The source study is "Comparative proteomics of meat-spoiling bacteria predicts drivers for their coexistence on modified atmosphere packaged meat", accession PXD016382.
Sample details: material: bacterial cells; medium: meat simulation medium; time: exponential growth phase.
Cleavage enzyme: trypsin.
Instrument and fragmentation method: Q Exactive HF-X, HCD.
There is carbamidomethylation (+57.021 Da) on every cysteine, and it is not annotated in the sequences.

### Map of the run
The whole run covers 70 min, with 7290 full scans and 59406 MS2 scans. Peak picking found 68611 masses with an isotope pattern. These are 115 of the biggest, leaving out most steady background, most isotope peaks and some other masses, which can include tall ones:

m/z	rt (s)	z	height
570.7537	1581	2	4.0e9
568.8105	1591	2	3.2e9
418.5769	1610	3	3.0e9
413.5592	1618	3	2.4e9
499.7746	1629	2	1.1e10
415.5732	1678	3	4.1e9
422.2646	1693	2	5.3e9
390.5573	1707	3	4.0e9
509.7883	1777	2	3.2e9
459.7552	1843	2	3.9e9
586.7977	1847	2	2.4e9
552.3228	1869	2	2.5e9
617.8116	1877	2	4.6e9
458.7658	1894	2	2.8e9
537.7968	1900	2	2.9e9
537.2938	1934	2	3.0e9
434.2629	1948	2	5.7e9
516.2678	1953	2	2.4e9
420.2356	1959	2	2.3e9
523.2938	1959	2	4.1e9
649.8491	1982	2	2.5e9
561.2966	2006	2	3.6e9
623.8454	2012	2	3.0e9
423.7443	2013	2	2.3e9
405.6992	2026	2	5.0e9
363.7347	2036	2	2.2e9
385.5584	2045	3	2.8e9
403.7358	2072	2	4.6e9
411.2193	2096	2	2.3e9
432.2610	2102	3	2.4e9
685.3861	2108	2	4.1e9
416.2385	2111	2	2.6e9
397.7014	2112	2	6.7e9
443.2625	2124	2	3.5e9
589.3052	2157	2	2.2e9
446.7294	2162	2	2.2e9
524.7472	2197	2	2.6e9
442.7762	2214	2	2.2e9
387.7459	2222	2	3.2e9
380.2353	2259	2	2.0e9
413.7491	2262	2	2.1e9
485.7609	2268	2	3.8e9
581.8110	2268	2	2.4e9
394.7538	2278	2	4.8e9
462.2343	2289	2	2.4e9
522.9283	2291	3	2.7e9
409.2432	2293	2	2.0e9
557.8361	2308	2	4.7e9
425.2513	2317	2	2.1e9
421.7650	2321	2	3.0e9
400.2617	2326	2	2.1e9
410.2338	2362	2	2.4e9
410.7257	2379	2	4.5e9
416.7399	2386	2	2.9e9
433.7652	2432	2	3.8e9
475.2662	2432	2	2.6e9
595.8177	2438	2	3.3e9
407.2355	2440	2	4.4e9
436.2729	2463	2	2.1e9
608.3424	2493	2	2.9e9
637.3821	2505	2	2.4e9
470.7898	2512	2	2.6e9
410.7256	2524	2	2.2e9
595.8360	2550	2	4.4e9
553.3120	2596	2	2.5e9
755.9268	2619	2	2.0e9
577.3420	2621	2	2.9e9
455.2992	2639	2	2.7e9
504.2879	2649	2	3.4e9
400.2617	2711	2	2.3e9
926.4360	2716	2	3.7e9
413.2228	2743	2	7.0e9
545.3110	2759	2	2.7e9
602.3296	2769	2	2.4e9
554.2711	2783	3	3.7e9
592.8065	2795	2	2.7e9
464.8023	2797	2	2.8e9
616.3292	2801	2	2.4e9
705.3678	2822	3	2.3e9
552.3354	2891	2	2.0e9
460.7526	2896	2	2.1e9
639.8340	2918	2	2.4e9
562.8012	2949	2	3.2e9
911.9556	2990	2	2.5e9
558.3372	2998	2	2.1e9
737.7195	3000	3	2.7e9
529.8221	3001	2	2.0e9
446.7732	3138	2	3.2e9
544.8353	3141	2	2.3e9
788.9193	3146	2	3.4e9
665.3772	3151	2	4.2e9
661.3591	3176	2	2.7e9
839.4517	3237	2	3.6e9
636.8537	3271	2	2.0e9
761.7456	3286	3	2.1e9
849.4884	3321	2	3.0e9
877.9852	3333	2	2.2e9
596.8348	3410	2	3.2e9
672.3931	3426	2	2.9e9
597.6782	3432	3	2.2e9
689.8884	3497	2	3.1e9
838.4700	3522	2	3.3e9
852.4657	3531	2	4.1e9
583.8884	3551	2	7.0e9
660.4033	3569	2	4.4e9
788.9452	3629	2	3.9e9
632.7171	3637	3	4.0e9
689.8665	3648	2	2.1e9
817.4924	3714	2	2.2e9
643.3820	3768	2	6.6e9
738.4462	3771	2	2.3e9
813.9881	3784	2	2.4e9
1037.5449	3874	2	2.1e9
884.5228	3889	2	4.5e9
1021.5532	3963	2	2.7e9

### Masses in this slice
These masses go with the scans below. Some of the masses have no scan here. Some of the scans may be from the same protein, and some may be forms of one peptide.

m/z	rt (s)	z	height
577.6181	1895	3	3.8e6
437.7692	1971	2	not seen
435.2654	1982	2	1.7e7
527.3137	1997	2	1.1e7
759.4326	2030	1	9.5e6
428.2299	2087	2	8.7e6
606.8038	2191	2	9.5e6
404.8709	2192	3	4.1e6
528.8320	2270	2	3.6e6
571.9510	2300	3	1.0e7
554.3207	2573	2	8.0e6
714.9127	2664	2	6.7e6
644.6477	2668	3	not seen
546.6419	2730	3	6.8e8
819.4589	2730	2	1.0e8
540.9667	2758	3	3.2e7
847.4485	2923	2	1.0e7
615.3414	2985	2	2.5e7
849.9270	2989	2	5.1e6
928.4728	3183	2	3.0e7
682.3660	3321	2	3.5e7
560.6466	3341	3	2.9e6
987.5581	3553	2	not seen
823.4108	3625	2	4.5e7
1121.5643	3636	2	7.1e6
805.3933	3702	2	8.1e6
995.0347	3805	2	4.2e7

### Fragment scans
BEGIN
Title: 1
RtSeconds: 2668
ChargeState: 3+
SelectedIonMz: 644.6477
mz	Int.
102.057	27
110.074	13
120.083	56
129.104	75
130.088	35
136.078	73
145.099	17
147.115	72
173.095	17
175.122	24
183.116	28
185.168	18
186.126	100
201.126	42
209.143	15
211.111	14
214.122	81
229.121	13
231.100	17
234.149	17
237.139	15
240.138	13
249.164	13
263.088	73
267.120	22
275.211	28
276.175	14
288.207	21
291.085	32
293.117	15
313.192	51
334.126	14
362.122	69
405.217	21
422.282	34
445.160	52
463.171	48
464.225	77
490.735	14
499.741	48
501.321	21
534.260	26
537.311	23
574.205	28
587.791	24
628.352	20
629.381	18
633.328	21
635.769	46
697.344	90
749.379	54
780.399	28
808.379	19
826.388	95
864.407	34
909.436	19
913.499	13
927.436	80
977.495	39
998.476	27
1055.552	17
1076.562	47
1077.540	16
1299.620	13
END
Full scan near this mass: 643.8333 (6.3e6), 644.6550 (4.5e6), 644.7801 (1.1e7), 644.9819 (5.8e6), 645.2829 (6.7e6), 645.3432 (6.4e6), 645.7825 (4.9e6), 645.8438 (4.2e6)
Match: EKYPNIN(+0.98)YEFVEGSNK
Est. probability: 0.65
Other contenders: EKYPN(+0.98)INYEFVEGSNK, probability 0.25
Fragment matches (top candidate):
- a1, 102.057
- imm(F), 120.083
- y1-H2O, 129.104
- y1-NH3, 130.088
- imm(Y), 136.078
- y1, 147.115
- b3^2, 211.111
- b2-H2O, 240.138
- y4, 405.217
- y5, 534.260
- y6, 633.328
- y7, 780.399
- y8, 909.436
- b10, 1299.620

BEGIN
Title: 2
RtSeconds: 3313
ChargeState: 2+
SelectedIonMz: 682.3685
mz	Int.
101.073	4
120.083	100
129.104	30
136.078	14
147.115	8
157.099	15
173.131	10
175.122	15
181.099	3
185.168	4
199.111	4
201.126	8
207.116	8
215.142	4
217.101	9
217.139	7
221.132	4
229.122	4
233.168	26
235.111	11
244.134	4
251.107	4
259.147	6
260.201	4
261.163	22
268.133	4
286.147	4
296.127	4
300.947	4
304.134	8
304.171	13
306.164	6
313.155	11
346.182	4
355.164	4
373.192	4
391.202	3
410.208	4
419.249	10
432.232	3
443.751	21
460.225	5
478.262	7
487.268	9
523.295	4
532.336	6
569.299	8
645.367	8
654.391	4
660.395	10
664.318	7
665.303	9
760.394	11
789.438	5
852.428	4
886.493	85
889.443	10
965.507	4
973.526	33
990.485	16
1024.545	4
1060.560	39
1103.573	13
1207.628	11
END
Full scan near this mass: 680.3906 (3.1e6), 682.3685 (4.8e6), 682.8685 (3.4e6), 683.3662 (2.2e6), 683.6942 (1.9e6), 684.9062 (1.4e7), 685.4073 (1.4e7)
Match: GVFSSPEQILMR
Est. probability: 0.99
Fragment matches:
- imm(Q), 101.073
- imm(F), 120.083
- a2, 129.104
- b2, 157.099
- y1, 175.122
- internal-FS-CO, 207.116
- internal-FS-H2O, 217.101
- internal-FS, 235.111
- b3, 304.171
- y2, 306.164
- internal-PEQ, 355.164
- b4-H2O, 373.192
- b4, 391.202
- y3, 419.249
- y7^2, 443.751
- b5-H2O, 460.225
- y8-H2O^2, 478.262
- y8^2, 487.268
- y4, 532.336
- y5, 660.395
- y6, 789.438
- y7, 886.493
- y8, 973.526
- y9, 1060.560
- y10, 1207.628

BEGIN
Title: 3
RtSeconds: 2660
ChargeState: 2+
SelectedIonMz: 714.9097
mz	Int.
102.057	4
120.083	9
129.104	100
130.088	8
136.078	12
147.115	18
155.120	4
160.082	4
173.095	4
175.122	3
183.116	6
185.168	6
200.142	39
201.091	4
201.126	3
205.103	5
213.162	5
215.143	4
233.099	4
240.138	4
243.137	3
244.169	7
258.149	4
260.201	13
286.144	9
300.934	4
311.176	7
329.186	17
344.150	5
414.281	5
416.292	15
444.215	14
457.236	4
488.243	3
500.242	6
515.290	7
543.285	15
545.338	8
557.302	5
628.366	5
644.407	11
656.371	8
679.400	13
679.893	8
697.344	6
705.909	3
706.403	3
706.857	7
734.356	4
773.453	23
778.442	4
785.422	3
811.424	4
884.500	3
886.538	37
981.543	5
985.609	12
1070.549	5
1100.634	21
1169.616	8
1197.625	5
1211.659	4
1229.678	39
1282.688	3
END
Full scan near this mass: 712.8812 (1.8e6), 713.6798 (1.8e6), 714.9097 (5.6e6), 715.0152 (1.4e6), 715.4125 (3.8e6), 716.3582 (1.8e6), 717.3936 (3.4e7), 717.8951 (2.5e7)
Match: AKEDVIEVEGVIK
Est. probability: 0.99
Fragment matches:
- imm(E), 102.057
- y1-H2O, 129.104
- y1-NH3, 130.088
- y1, 147.115
- b2-NH3, 183.116
- internal-VI-CO, 185.168
- b2, 200.142
- internal-VI, 213.162
- internal-IE-CO, 215.143
- internal-KE-H2O, 240.138
- internal-IE, 243.137
- internal-KE, 258.149
- y2, 260.201
- internal-VEG, 286.144
- b3-H2O, 311.176
- b3, 329.186
- internal-EDV, 344.150
- y4, 416.292
- b4, 444.215
- internal-EDVI, 457.236
- a5, 515.290
- b5, 543.285
- y5, 545.338
- y6, 644.407
- b6, 656.371
- p-H2O^2, 705.909
- p-NH3^2, 706.403
- y7, 773.453
- b7, 785.422
- y8, 886.538
- y9, 985.609
- b10, 1070.549
- y10, 1100.634
- b11, 1169.616
- y11-H2O, 1211.659
- y11, 1229.678

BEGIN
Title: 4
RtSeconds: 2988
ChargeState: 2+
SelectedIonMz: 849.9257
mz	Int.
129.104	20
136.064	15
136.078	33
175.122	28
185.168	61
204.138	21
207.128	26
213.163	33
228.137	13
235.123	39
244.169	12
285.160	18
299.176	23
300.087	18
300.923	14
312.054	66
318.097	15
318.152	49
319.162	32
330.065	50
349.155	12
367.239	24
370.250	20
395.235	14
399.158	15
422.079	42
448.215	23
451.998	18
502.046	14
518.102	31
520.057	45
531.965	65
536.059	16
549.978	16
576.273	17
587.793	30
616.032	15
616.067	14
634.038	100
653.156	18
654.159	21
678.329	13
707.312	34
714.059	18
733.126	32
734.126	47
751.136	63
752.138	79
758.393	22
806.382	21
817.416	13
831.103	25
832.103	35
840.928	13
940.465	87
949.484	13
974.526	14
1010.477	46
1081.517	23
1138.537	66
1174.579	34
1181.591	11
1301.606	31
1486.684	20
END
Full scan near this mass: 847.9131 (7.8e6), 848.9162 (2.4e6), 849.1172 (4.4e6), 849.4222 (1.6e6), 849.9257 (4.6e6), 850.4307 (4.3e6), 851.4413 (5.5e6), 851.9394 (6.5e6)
Match: VLGGAYGAGFVMQEN(+0.98)GK
Est. probability: 0.98
Fragment matches:
- y1-H2O, 129.104
- imm(Y), 136.078
- a2, 185.168
- y2, 204.138
- b2, 213.163
- internal-LGG, 228.137
- internal-LGGA, 299.176
- y3, 319.162
- internal-GGAY, 349.155
- y4, 448.215
- y5, 576.273
- y6, 707.312
- y7, 806.382
- p-H2O^2, 840.928
- b11-H2O, 974.526
- y9, 1010.477
- y10, 1081.517
- y11, 1138.537
- y12, 1301.606
- y15, 1486.684

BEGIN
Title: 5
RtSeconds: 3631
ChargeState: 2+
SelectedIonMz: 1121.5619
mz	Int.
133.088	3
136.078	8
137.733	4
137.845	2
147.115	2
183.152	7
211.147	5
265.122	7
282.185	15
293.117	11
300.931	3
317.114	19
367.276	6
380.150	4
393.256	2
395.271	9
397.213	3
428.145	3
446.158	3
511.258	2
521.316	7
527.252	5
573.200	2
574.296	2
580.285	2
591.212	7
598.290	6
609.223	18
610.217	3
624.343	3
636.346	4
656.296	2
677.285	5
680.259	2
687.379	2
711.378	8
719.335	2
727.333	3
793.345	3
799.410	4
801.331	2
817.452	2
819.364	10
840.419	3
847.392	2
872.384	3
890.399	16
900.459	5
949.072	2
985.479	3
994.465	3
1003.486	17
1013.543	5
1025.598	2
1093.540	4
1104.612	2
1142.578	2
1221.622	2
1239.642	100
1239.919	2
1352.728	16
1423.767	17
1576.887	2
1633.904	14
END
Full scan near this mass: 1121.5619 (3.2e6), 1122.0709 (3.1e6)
Match: YESGGDPIAIPELTYDQFVK
Est. probability: 0.99
Fragment matches:
- imm(Y), 136.078
- y1, 147.115
- internal-PI-CO, 183.152
- internal-PI, 211.147
- a2, 265.122
- internal-PIA, 282.185
- b2, 293.117
- internal-SGGD, 317.114
- b3, 380.150
- y3, 393.256
- internal-PIAI, 395.271
- internal-DPIA, 397.213
- y4, 521.316
- b6-H2O, 591.212
- b6, 609.223
- y5, 636.346
- internal-PELTYD, 719.335
- y6, 799.410
- y14^2, 817.452
- b8, 819.364
- b9-H2O, 872.384
- b9, 890.399
- y7, 900.459
- b10-H2O, 985.479
- b10, 1003.486
- y8, 1013.543
- y9, 1142.578
- y10-H2O, 1221.622
- y10, 1239.642
- y11, 1352.728
- y12, 1423.767
- y14, 1633.904

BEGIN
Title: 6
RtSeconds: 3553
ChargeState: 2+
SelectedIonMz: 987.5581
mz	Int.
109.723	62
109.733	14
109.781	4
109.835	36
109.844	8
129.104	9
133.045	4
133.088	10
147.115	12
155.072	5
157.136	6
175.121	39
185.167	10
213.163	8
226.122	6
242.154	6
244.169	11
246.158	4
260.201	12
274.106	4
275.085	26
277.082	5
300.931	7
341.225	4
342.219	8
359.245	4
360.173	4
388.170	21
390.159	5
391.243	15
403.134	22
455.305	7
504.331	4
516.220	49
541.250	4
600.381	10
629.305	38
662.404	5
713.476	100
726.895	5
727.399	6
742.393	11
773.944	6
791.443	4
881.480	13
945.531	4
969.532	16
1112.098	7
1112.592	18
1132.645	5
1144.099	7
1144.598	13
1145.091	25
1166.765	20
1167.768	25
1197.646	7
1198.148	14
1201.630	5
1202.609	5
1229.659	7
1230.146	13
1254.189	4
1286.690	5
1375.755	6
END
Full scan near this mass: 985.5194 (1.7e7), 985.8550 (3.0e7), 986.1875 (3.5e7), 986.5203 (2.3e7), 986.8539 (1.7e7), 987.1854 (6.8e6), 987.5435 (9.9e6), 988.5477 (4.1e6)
Match: LVSEGIDKDLIESAIMLK
Est. probability: 0.90
Fragment matches:
- y1-H2O, 129.104
- y1, 147.115
- a2, 185.167
- b2, 213.163
- y2, 260.201
- y3, 391.243
- y4, 504.331
- y6, 662.404
- b14-H2O^2, 726.895
- b14-H2O^2+i, 727.399
- y7, 791.443
- y16^2, 881.480
- y10, 1132.645

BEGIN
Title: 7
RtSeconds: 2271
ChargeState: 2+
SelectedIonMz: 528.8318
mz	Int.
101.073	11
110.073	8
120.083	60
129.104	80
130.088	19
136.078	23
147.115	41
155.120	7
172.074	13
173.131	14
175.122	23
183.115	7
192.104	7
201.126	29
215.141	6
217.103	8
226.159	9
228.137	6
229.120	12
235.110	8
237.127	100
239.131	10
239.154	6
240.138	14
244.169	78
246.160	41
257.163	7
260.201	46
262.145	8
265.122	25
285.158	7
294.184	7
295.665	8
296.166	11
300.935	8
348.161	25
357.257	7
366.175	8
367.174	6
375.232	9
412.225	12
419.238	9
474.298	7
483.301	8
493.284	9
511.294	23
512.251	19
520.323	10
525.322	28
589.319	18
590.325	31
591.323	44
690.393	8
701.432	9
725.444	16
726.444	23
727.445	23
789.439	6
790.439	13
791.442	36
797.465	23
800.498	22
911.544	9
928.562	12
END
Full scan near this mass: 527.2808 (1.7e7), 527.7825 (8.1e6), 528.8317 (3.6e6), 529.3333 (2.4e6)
Match: KQVNLVDLK
Est. probability: 0.99
Fragment matches:
- imm(Q), 101.073
- y1-H2O, 129.104
- y1-NH3, 130.088
- y1, 147.115
- b2-H2O, 239.154
- b2-NH3, 240.138
- b2, 257.163
- y2, 260.201
- y3, 375.232
- y4, 474.298
- p-NH3^2, 520.323
- y6, 701.432
- b7, 797.465
- y7, 800.498
- y8-NH3, 911.544
- y8, 928.562

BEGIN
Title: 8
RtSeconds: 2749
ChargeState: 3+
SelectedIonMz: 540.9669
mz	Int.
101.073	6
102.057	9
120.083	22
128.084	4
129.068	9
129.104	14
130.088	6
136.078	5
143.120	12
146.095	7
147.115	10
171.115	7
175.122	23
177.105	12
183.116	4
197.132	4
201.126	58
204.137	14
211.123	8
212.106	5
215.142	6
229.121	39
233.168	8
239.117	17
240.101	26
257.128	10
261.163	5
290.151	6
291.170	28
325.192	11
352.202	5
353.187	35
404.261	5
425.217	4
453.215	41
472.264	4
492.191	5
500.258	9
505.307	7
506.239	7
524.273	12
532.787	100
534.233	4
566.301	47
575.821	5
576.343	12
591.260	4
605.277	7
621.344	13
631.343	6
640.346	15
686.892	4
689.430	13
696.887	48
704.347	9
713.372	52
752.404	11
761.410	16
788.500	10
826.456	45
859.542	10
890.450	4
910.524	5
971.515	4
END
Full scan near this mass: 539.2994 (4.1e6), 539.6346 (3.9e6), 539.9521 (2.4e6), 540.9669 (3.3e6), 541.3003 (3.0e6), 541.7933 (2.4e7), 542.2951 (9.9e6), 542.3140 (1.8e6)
Match: VELEN(-17.03)GHAVLATISGK
Est. probability: 0.70
Fragment matches:
- imm(E), 102.057
- y1-H2O, 129.104
- y1-NH3, 130.088
- y1, 147.115
- a2, 201.126
- y2, 204.137
- b2, 229.121
- y3, 291.170
- y5, 505.307
- y12^2, 575.821
- y6, 576.343
- y13-H2O^2, 631.343
- y13^2, 640.346
- y7, 689.430
- y14^2, 696.887
- y15-H2O^2, 752.404
- y15^2, 761.410
- y8, 788.500
- y9, 859.542

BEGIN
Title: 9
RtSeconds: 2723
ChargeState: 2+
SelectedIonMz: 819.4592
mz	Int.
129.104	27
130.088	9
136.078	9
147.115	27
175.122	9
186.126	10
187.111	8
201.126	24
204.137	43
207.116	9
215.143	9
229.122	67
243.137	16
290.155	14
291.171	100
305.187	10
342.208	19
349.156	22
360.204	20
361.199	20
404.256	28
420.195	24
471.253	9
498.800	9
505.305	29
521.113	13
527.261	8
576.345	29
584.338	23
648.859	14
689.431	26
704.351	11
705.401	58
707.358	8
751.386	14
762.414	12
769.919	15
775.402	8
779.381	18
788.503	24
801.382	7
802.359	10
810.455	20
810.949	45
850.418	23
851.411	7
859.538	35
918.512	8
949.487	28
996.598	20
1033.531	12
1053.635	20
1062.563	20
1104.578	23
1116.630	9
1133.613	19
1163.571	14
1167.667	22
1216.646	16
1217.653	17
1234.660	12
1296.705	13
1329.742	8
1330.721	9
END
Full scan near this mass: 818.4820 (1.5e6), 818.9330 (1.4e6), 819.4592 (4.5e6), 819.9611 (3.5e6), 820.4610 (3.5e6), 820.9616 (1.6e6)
Match: VELENGHAVLATISGK
Est. probability: 0.99
Fragment matches:
- y1-H2O, 129.104
- y1-NH3, 130.088
- y1, 147.115
- y2-H2O, 186.126
- y2-NH3, 187.111
- a2, 201.126
- y2, 204.137
- internal-TI, 215.143
- b2, 229.122
- internal-EL, 243.137
- y3, 291.171
- b3, 342.208
- y4, 404.256
- b4, 471.253
- y10^2, 498.800
- y5, 505.305
- y6, 576.345
- y12^2, 584.338
- y13^2, 648.859
- y7, 689.431
- y14^2, 705.401
- a7, 751.386
- y15^2, 769.919
- b7, 779.381
- y8, 788.503
- p-H2O^2, 810.455
- p-NH3^2, 810.949
- b8, 850.418
- y9, 859.538
- b9, 949.487
- y10, 996.598
- b11, 1133.613
- y12, 1167.667
- b12-H2O, 1216.646
- b12-H2O+i, 1217.653
- b12, 1234.660
- y13, 1296.705
- b13-H2O, 1329.742
- b13-NH3, 1330.721

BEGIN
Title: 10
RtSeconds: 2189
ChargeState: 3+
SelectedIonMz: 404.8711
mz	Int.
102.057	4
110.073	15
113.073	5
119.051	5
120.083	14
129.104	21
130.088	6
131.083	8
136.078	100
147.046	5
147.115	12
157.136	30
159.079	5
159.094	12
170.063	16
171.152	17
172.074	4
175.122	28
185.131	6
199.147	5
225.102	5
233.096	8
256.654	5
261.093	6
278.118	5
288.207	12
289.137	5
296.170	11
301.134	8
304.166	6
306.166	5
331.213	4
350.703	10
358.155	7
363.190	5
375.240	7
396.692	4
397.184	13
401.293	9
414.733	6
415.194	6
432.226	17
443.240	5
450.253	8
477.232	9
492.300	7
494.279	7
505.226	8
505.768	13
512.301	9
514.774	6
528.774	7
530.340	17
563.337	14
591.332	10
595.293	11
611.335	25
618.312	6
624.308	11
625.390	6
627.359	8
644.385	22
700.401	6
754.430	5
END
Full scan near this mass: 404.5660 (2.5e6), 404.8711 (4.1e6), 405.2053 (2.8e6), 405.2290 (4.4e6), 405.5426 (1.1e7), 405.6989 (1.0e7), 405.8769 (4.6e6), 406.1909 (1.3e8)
Match: YHGFIYQER
Est. probability: 0.99
Fragment matches:
- imm(E), 102.057
- imm(H), 110.073
- imm(F), 120.083
- imm(Y), 136.078
- y1, 175.122
- b2, 301.134
- y2, 304.166
- b3, 358.155
- y3, 432.226
- a4, 477.232
- b4, 505.226
- y4, 595.293
- b5, 618.312

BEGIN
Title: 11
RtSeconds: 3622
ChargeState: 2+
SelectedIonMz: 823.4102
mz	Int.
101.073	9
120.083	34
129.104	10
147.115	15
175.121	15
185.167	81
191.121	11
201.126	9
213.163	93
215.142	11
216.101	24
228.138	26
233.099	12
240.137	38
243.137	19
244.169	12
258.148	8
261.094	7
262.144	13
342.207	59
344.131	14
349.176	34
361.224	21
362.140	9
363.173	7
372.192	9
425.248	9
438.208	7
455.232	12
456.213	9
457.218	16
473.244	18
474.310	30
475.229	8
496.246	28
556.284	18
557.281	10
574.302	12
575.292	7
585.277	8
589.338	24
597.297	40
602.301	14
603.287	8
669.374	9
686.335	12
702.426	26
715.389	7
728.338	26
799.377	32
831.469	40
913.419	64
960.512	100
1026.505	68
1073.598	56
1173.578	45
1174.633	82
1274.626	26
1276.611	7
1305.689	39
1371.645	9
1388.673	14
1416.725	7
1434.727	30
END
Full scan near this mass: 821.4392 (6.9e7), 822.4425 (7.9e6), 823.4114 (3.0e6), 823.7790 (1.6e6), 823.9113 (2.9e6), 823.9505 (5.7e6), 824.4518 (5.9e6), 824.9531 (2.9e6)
Match: GSLNTFLNAMTFSDK
Est. probability: 0.99
Fragment matches:
- imm(F), 120.083
- y1-H2O, 129.104
- y1, 147.115
- b3-H2O, 240.137
- b3, 258.148
- y2, 262.144
- y3, 349.176
- internal-NTF, 363.173
- b4, 372.192
- b5-H2O, 455.232
- b5-NH3, 456.213
- y8^2, 457.218
- b5, 473.244
- y4, 496.246
- y5, 597.297
- b6-H2O, 602.301
- b6-NH3, 603.287
- b7-H2O, 715.389
- y6, 728.338
- y7, 799.377
- y8, 913.419
- y9, 1026.505
- y10, 1173.578
- y11, 1274.626
- y12-NH3, 1371.645
- y12, 1388.673
Likely interfering peptide: VLEMTIEELDLSVR (2+), giving y1 175.121, b2 213.163, b3 342.207, y3 361.224, y4 474.310, b5 574.302, y5 589.338, y6 702.426, y7 831.469, y8 960.512, y9 1073.598, y11 1305.689, y12 1434.727

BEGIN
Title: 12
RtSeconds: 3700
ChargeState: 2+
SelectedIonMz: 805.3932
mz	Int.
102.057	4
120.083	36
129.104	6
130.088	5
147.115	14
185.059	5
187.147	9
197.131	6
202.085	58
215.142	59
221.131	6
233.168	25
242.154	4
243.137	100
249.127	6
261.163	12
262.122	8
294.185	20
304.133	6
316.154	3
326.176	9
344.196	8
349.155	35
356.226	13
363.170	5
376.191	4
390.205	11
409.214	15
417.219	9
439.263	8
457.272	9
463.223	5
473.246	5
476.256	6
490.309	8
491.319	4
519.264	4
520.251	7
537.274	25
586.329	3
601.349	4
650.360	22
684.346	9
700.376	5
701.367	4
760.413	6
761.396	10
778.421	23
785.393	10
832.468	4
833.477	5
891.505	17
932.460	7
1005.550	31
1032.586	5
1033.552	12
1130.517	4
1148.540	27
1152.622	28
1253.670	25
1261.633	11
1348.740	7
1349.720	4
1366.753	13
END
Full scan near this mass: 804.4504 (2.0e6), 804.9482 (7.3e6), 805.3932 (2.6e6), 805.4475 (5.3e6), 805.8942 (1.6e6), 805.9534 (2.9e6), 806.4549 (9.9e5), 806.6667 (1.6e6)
Match: SNFIDTFTFFNEK
Est. probability: 0.99
Fragment matches:
- imm(E), 102.057
- imm(F), 120.083
- y1-H2O, 129.104
- y1-NH3, 130.088
- y1, 147.115
- b2-NH3, 185.059
- b2, 202.085
- b3, 349.155
- internal-FID, 376.191
- y3, 390.205
- y4-H2O, 519.264
- y4-NH3, 520.251
- y4, 537.274
- y5, 684.346
- y6, 785.393
- y7, 932.460
- y9, 1148.540
- y10, 1261.633
Likely interfering peptide: FLSDISLVDQPFVK (2+), giving b2 261.163, b4 463.223, y4 490.309, y7 832.468, y9 1032.586

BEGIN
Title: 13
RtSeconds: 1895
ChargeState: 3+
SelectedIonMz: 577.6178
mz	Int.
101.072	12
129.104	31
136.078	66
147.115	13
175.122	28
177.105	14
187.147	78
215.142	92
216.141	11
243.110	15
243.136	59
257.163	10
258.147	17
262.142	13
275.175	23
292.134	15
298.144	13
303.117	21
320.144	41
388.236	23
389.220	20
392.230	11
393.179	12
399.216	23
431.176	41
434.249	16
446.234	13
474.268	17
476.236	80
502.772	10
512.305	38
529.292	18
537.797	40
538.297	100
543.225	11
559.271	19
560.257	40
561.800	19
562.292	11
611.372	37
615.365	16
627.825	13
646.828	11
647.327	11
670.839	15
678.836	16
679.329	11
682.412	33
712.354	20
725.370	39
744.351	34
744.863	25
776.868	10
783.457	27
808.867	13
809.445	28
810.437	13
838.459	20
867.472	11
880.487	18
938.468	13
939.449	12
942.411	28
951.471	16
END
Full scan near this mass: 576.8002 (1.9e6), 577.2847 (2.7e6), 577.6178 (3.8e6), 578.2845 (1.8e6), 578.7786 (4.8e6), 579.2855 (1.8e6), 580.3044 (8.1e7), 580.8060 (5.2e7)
Match: IEMSM(+15.99)NQAGHNIAAAR with an M+1 precursor
Est. probability: 0.70
Other contenders: IEM(+15.99)SMNQAGHNIAAAR with an M+1 precursor, probability 0.30
These differ only in where the modification sits.
Fragment matches (top candidate):
- imm(Q), 101.072
- y1, 175.122
- a2, 215.142
- b2, 243.136
- y4, 388.236
- y11^2, 561.800
- y6, 615.365
- y13^2, 678.836
- y14-CH4SO^2, 712.354
- y14^2, 744.351
- y15^2, 808.867
- y8, 809.445
- y9, 880.487

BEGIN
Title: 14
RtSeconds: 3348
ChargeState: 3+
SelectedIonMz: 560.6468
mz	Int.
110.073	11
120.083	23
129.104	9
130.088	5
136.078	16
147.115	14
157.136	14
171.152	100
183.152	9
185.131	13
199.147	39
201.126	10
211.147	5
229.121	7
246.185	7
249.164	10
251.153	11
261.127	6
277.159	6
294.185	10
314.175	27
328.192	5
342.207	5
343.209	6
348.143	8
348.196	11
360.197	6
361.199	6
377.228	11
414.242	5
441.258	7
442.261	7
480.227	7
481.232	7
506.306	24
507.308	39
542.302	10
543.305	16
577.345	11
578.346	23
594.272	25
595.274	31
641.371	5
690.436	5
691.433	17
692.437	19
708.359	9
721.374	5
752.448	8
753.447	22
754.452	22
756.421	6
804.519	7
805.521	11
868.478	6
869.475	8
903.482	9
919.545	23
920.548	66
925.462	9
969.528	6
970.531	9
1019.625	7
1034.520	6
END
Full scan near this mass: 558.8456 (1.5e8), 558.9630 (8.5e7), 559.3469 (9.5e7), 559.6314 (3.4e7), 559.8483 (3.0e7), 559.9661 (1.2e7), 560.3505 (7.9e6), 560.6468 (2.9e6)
Match: IAYIALMFNTSHVAK with an M+1 precursor
Est. probability: 0.80
Fragment matches:
- imm(H), 110.073
- imm(F), 120.083
- y1-H2O, 129.104
- y1-NH3, 130.088
- imm(Y), 136.078
- y1, 147.115
- a2, 157.136
- b2, 185.131
- y2-NH3, 201.126
- b3, 348.196
- y8, 903.482
- y9, 1034.520

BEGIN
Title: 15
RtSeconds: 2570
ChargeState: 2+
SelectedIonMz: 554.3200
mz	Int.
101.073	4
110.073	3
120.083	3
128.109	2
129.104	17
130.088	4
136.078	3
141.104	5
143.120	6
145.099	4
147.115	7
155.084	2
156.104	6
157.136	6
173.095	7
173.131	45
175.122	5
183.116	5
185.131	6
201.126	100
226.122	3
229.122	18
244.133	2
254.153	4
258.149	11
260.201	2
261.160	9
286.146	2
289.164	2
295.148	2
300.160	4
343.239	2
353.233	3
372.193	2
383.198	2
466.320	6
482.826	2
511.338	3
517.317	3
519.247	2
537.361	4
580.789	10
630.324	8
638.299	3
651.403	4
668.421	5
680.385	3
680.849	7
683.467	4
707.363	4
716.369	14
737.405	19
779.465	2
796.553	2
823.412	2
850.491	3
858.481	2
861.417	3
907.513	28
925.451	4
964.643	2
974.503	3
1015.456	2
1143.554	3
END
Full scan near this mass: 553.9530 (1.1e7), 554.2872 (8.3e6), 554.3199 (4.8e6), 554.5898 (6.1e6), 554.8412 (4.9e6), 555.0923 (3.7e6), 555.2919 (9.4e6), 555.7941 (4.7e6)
Match: TVGIGYTLQR
Est. probability: 0.99
Fragment matches:
- imm(Q), 101.073
- imm(Y), 136.078
- a2, 173.131
- y1, 175.122
- b2-H2O, 183.116
- b2, 201.126
- b3, 258.149
- y4, 517.317
- y5, 680.385
- y6, 737.405
- y7, 850.491
- y8, 907.513

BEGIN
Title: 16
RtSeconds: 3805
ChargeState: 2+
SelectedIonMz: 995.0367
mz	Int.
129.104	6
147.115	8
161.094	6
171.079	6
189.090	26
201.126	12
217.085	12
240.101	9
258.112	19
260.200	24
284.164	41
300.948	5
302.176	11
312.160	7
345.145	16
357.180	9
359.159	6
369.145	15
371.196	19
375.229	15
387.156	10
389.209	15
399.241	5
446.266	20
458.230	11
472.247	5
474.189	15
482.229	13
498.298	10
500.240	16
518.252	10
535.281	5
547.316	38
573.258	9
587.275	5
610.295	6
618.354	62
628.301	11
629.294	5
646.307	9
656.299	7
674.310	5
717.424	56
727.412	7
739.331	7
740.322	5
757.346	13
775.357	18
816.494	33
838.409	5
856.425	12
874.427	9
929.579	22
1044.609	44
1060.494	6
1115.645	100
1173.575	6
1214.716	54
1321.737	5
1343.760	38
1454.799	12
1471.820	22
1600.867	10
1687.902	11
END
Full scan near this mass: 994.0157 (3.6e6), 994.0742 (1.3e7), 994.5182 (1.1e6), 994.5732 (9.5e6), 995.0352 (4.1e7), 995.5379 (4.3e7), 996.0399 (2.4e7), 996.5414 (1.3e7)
Match: TSLSEQEVADLVVATADLK
Est. probability: 0.99
Fragment matches:
- y1-H2O, 129.104
- y1, 147.115
- a2, 161.094
- b2-H2O, 171.079
- b2, 189.090
- internal-SL, 201.126
- internal-SE, 217.085
- internal-EQ-H2O, 240.101
- internal-EQ, 258.112
- y2, 260.200
- b3-H2O, 284.164
- b3, 302.176
- internal-SEQ, 345.145
- internal-QEV, 357.180
- internal-ATAD, 359.159
- internal-EQE-H2O, 369.145
- b4-H2O, 371.196
- y3, 375.229
- internal-EQE, 387.156
- b4, 389.209
- y4, 446.266
- internal-LSEQ, 458.230
- internal-SEQE, 474.189
- b5-H2O, 500.240
- b5, 518.252
- y5, 547.316
- y6, 618.354
- b6-H2O, 628.301
- b6, 646.307
- y7, 717.424
- y14-H2O^2, 727.412
- b7-H2O, 757.346
- b7, 775.357
- y8, 816.494
- b8, 874.427
- y9, 929.579
- y10, 1044.609
- b10, 1060.494
- y11, 1115.645
- b11, 1173.575
- y12, 1214.716
- y13, 1343.760
- y14-NH3, 1454.799
- y14, 1471.820
- y15, 1600.867
- y16, 1687.902

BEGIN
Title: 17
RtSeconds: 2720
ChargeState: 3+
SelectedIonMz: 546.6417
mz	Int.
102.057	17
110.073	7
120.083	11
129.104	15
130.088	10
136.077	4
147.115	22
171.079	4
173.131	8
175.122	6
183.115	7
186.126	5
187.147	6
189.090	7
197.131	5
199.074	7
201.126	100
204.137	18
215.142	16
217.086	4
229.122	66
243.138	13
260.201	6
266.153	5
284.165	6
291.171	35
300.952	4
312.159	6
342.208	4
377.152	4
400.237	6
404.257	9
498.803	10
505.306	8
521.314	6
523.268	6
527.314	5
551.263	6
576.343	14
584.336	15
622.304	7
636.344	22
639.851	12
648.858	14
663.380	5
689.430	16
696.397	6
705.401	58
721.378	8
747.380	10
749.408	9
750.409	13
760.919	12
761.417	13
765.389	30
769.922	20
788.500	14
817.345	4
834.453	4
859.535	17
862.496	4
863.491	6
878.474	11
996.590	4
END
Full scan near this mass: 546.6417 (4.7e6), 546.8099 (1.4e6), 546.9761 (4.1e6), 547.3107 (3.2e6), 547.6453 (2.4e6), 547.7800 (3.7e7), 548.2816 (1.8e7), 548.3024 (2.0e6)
Same neutral mass as scan 9, in a different charge state and at about the same time. Shared peaks include that scan's y8, y9, y10, y10^2, y12^2, y13^2, y14^2 and y15^2.
Match: VELENGHAVLATISGK
Est. probability: 0.99
Fragment matches:
- imm(E), 102.057
- imm(H), 110.073
- y1-H2O, 129.104
- y1-NH3, 130.088
- y1, 147.115
- y2-H2O, 186.126
- internal-TI-CO, 187.147
- internal-TI-H2O, 197.131
- a2, 201.126
- y2, 204.137
- internal-TI, 215.142
- b2, 229.122
- internal-EL, 243.138
- y3, 291.171
- b3, 342.208
- y4, 404.257
- y10^2, 498.803
- y5, 505.306
- y11^2, 527.314
- y6, 576.343
- y12^2, 584.336
- y13-H2O^2, 639.851
- y13^2, 648.858
- y7, 689.430
- y14-H2O^2, 696.397
- y14^2, 705.401
- y15-H2O^2, 760.919
- y15-NH3^2, 761.417
- y15^2, 769.922
- y8, 788.500
- y9, 859.535
- y10, 996.590

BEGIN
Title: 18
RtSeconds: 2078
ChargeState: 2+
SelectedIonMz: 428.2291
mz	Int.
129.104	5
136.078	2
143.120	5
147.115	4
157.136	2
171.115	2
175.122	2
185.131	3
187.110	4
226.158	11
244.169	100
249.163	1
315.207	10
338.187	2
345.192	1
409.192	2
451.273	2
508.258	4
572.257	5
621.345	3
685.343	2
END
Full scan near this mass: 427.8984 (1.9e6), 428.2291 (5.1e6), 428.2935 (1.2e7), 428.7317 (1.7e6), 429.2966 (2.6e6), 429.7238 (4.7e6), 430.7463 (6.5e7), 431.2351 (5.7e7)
Match: GLIYSM(+15.99)R
Est. probability: 0.90
Fragment matches:
- imm(Y), 136.078
- a2, 143.120
- b2, 171.115
- y1, 175.122
- y3-CH4SO, 345.192
- y3, 409.192
- y4-CH4SO, 508.258
- y4, 572.257
- y5-CH4SO, 621.345
- y5, 685.343

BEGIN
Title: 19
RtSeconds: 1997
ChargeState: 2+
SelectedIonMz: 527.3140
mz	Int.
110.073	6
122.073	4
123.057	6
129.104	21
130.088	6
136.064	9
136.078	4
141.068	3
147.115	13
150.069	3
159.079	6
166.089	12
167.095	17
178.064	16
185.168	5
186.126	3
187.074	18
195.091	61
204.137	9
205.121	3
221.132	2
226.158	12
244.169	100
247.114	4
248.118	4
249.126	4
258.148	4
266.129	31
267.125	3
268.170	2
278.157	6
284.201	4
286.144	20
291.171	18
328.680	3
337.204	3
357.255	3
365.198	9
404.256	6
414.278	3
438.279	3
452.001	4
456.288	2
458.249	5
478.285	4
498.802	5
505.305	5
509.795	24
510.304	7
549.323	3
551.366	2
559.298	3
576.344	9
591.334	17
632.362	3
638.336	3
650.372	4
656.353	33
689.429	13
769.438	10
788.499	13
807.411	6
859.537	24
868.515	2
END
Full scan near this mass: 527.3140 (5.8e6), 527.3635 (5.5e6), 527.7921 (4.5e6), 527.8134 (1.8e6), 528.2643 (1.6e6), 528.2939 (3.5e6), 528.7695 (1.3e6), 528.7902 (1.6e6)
Compared with scan 17, this peptide measures about 584.29 Da lighter. The peaks in common include that scan's y3, y4, y5, y6, y7, y8, y9 and y10^2.
Match: GHAVLATISGK
Est. probability: 0.99
Fragment matches:
- imm(H), 110.073
- y1-H2O, 129.104
- y1-NH3, 130.088
- y1, 147.115
- a2, 167.095
- y2-H2O, 186.126
- b2, 195.091
- y2, 204.137
- b3-H2O, 248.118
- internal-ISG, 258.148
- b3, 266.129
- internal-AVL, 284.201
- y3, 291.171
- a4, 337.204
- b4, 365.198
- y4, 404.256
- b5, 478.285
- y10^2, 498.802
- y5, 505.305
- b6, 549.323
- y6, 576.344
- b7-H2O, 632.362
- b7, 650.372
- y7, 689.429
- y8, 788.499
- y9, 859.537

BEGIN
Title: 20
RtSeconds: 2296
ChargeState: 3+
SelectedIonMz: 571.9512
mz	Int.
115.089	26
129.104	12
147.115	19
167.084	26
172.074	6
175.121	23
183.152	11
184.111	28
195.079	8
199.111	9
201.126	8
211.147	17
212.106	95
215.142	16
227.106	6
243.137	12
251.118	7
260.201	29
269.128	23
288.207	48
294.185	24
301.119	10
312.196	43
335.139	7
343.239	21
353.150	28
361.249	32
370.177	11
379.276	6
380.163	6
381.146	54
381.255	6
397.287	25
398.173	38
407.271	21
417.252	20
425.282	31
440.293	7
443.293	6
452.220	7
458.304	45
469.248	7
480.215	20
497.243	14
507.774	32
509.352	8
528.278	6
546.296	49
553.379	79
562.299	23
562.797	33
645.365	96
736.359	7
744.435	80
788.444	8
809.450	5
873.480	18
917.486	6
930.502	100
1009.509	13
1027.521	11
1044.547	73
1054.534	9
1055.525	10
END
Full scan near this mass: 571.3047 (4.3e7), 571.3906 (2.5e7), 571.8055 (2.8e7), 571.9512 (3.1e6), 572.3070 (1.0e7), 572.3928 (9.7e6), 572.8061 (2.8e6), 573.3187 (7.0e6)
Match: IEMSMNQAGHNIAAAR
Est. probability: 0.60
Fragment matches:
- y1, 175.121
- a2, 215.142
- b2, 243.137
- y14^2, 736.359
- y8, 809.450

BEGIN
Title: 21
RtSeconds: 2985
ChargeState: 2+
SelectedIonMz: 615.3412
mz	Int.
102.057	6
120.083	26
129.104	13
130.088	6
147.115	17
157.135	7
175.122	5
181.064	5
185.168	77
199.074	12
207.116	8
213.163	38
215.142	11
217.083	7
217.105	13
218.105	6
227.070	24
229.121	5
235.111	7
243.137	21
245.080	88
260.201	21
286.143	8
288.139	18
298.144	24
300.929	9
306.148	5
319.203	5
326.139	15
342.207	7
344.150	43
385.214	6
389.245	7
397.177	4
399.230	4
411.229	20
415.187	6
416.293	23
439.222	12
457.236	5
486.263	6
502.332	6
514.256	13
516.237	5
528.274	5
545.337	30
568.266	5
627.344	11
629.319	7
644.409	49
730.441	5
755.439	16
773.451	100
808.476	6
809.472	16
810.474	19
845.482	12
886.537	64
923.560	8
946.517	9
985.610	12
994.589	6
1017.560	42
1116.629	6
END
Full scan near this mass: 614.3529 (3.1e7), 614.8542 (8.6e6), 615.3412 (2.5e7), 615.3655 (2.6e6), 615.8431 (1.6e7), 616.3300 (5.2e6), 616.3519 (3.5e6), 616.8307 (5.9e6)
Compared with scan 3, the neutral mass is about 199.14 Da lighter. The peaks in common include that scan's y1, y2, y4, y5, y6, y7, y8 and y9. Moved by the same mass: that scan's b4 to 245.080 (b2 here), b5 to 344.150 (b3 here), b6 to 457.236 (b4 here).
Match: EDVIEVEGVIK
Est. probability: 0.99
Fragment matches:
- a1, 102.057
- y1-H2O, 129.104
- y1-NH3, 130.088
- y1, 147.115
- internal-VI-CO, 185.168
- internal-VI, 213.163
- internal-IE-CO, 215.142
- a2, 217.083
- b2-H2O, 227.070
- internal-EV, 229.121
- internal-IE, 243.137
- b2, 245.080
- y2, 260.201
- internal-VEG, 286.143
- b3-H2O, 326.139
- internal-VIE, 342.207
- b3, 344.150
- internal-VEGV, 385.214
- internal-EGVI, 399.230
- internal-EVEG, 415.187
- y4, 416.293
- b4-H2O, 439.222
- b4, 457.236
- y5, 545.337
- b5-H2O, 568.266
- y6, 644.409
- y7-H2O, 755.439
- y7, 773.451
- y8, 886.537
- y9, 985.610

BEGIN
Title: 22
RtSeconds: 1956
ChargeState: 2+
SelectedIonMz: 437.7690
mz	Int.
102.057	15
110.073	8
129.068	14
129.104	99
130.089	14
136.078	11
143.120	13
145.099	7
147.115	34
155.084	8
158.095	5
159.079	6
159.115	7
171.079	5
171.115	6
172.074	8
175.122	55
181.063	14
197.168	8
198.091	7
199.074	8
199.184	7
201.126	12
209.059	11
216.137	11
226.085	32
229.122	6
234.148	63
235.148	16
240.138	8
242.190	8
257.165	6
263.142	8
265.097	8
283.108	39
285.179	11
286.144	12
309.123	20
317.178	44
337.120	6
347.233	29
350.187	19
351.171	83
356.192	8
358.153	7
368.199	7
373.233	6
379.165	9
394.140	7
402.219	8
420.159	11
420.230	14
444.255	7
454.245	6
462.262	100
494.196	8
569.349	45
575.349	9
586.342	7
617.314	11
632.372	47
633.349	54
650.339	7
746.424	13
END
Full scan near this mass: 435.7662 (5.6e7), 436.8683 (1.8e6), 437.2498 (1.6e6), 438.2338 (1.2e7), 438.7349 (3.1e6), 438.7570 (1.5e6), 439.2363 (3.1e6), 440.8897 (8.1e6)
Match: KLPM(+15.99)LTR
Est. probability: 0.90
Fragment matches:
- y1-NH3, 158.095
- y1, 175.122
- b2, 242.190
- y5-CH4SO^2, 285.179
- y5^2, 317.178
- y5-CH4SO, 569.349
- y5, 633.349
Likely interfering peptide: ENGIDLSK (2+), giving y1 147.115, y2 234.148, y3 347.233, y4 462.262, y5 575.349, y6 632.372

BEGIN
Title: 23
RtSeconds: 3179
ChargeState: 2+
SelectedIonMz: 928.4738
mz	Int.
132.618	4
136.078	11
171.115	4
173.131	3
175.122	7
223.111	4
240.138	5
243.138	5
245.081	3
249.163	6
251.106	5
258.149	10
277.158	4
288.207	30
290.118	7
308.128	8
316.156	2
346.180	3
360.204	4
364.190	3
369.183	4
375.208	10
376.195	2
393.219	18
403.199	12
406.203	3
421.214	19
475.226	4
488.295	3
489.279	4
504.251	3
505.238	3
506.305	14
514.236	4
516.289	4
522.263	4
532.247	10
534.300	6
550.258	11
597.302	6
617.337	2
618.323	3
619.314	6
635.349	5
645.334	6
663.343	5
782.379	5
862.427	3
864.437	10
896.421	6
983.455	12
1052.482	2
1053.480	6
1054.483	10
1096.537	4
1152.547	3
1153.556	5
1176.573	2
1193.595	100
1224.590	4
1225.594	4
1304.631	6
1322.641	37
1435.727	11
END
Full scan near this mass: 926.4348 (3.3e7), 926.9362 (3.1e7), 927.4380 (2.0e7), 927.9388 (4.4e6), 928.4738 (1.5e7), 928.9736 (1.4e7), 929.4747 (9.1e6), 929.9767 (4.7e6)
Match: LGSYIEPLSNYSEDIR
Est. probability: 0.99
Fragment matches:
- imm(Y), 136.078
- b2, 171.115
- y1, 175.122
- internal-SY-CO, 223.111
- b3-H2O, 240.138
- internal-IE, 243.138
- internal-ED, 245.081
- internal-YI-CO, 249.163
- internal-SY, 251.106
- b3, 258.149
- internal-YI, 277.158
- y2, 288.207
- internal-GSY-H2O, 290.118
- internal-GSY, 308.128
- internal-SYI-H2O, 346.180
- internal-SYI, 364.190
- a4, 393.219
- b4-H2O, 403.199
- internal-YIE, 406.203
- b4, 421.214
- a5, 506.305
- b5-H2O, 516.289
- b5, 534.300
- y10^2, 597.302
- y5, 619.314
- a6, 635.349
- b6-H2O, 645.334
- b6, 663.343
- y6, 782.379
- y7, 896.421
- y8, 983.455
- y9, 1096.537
- y10-NH3, 1176.573
- y10, 1193.595
- y11-H2O, 1304.631
- y11, 1322.641
- y12, 1435.727

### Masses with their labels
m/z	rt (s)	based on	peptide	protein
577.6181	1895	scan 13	IEMSM(+15.99)NQAGHNIAAAR with an M+1 precursor (site uncertain)	Peptidase M16 (A0A1D2KBB4)
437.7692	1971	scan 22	KLPM(+15.99)LTR	Peptidase M16 (A0A1D2KBB4)
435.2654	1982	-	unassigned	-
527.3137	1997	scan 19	GHAVLATISGK	infA
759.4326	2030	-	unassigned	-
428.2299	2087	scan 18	GLIYSM(+15.99)R	Peptidase M16 (A0A1D2KBB4)
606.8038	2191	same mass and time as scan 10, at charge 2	YHGFIYQER	Peptidase M16 (A0A1D2KBB4)
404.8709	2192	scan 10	YHGFIYQER	Peptidase M16 (A0A1D2KBB4)
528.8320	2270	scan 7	KQVNLVDLK	gltC
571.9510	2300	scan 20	IEMSMNQAGHNIAAAR (uncertain)	Peptidase M16 (A0A1D2KBB4), if the peptide is right
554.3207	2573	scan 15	TVGIGYTLQR	gltC
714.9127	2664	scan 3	AKEDVIEVEGVIK	infA
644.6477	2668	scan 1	EKYPNIN(+0.98)YEFVEGSNK (uncertain)	gltC
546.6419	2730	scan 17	VELENGHAVLATISGK	infA
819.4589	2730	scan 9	VELENGHAVLATISGK	infA
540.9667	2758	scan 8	VELEN(-17.03)GHAVLATISGK (uncertain)	infA, if the peptide is right
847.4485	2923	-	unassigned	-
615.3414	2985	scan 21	EDVIEVEGVIK	infA
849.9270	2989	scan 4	VLGGAYGAGFVMQEN(+0.98)GK	Peptidase M16 (A0A1D2KBB4)
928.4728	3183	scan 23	LGSYIEPLSNYSEDIR	Peptidase M16 (A0A1D2KBB4)
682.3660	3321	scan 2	GVFSSPEQILMR	Peptidase M16 (A0A1D2KBB4)
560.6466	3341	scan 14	IAYIALMFNTSHVAK with an M+1 precursor (uncertain)	Peptidase M16 (A0A1D2KBB4), if the peptide is right
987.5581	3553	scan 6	LVSEGIDKDLIESAIMLK	Peptidase M16 (A0A1D2KBB4)
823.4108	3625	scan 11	GSLNTFLNAMTFSDK	Peptidase M16 (A0A1D2KBB4)
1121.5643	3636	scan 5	YESGGDPIAIPELTYDQFVK	Peptidase M16 (A0A1D2KBB4)
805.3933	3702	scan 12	SNFIDTFTFFNEK	gltC
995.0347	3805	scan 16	TSLSEQEVADLVVATADLK	Peptidase M16 (A0A1D2KBB4)

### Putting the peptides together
- Scans 1, 7, 12 and 15: 4 peptides of LysR family transcriptional regulator (gltC, A0A1D2KXY6). These scans cover residues 115-130, 153-165, 180-188 and 267-276 of its 301 residues.
- Scans 2, 4, 5, 6, 10, 11, 13, 16, 18, 22 and 23: 11 peptides of Peptidase M16 (CNY62_03405, A0A1D2KBB4). These scans cover residues 10-18, 93-107, 171-182, 196-215, 375-392, 407-413, 488-506, 520-526, 673-704 and 833-849 of its 974 residues. Scans 14 and 20 may belong here too.
- Scans 3, 9, 17, 19 and 21: 4 peptides of Translation initiation factor IF-1 (infA, A0A1D2KUH5). These scans cover residues 2-14 and 24-39 of its 72 residues. Scan 8 may belong here too.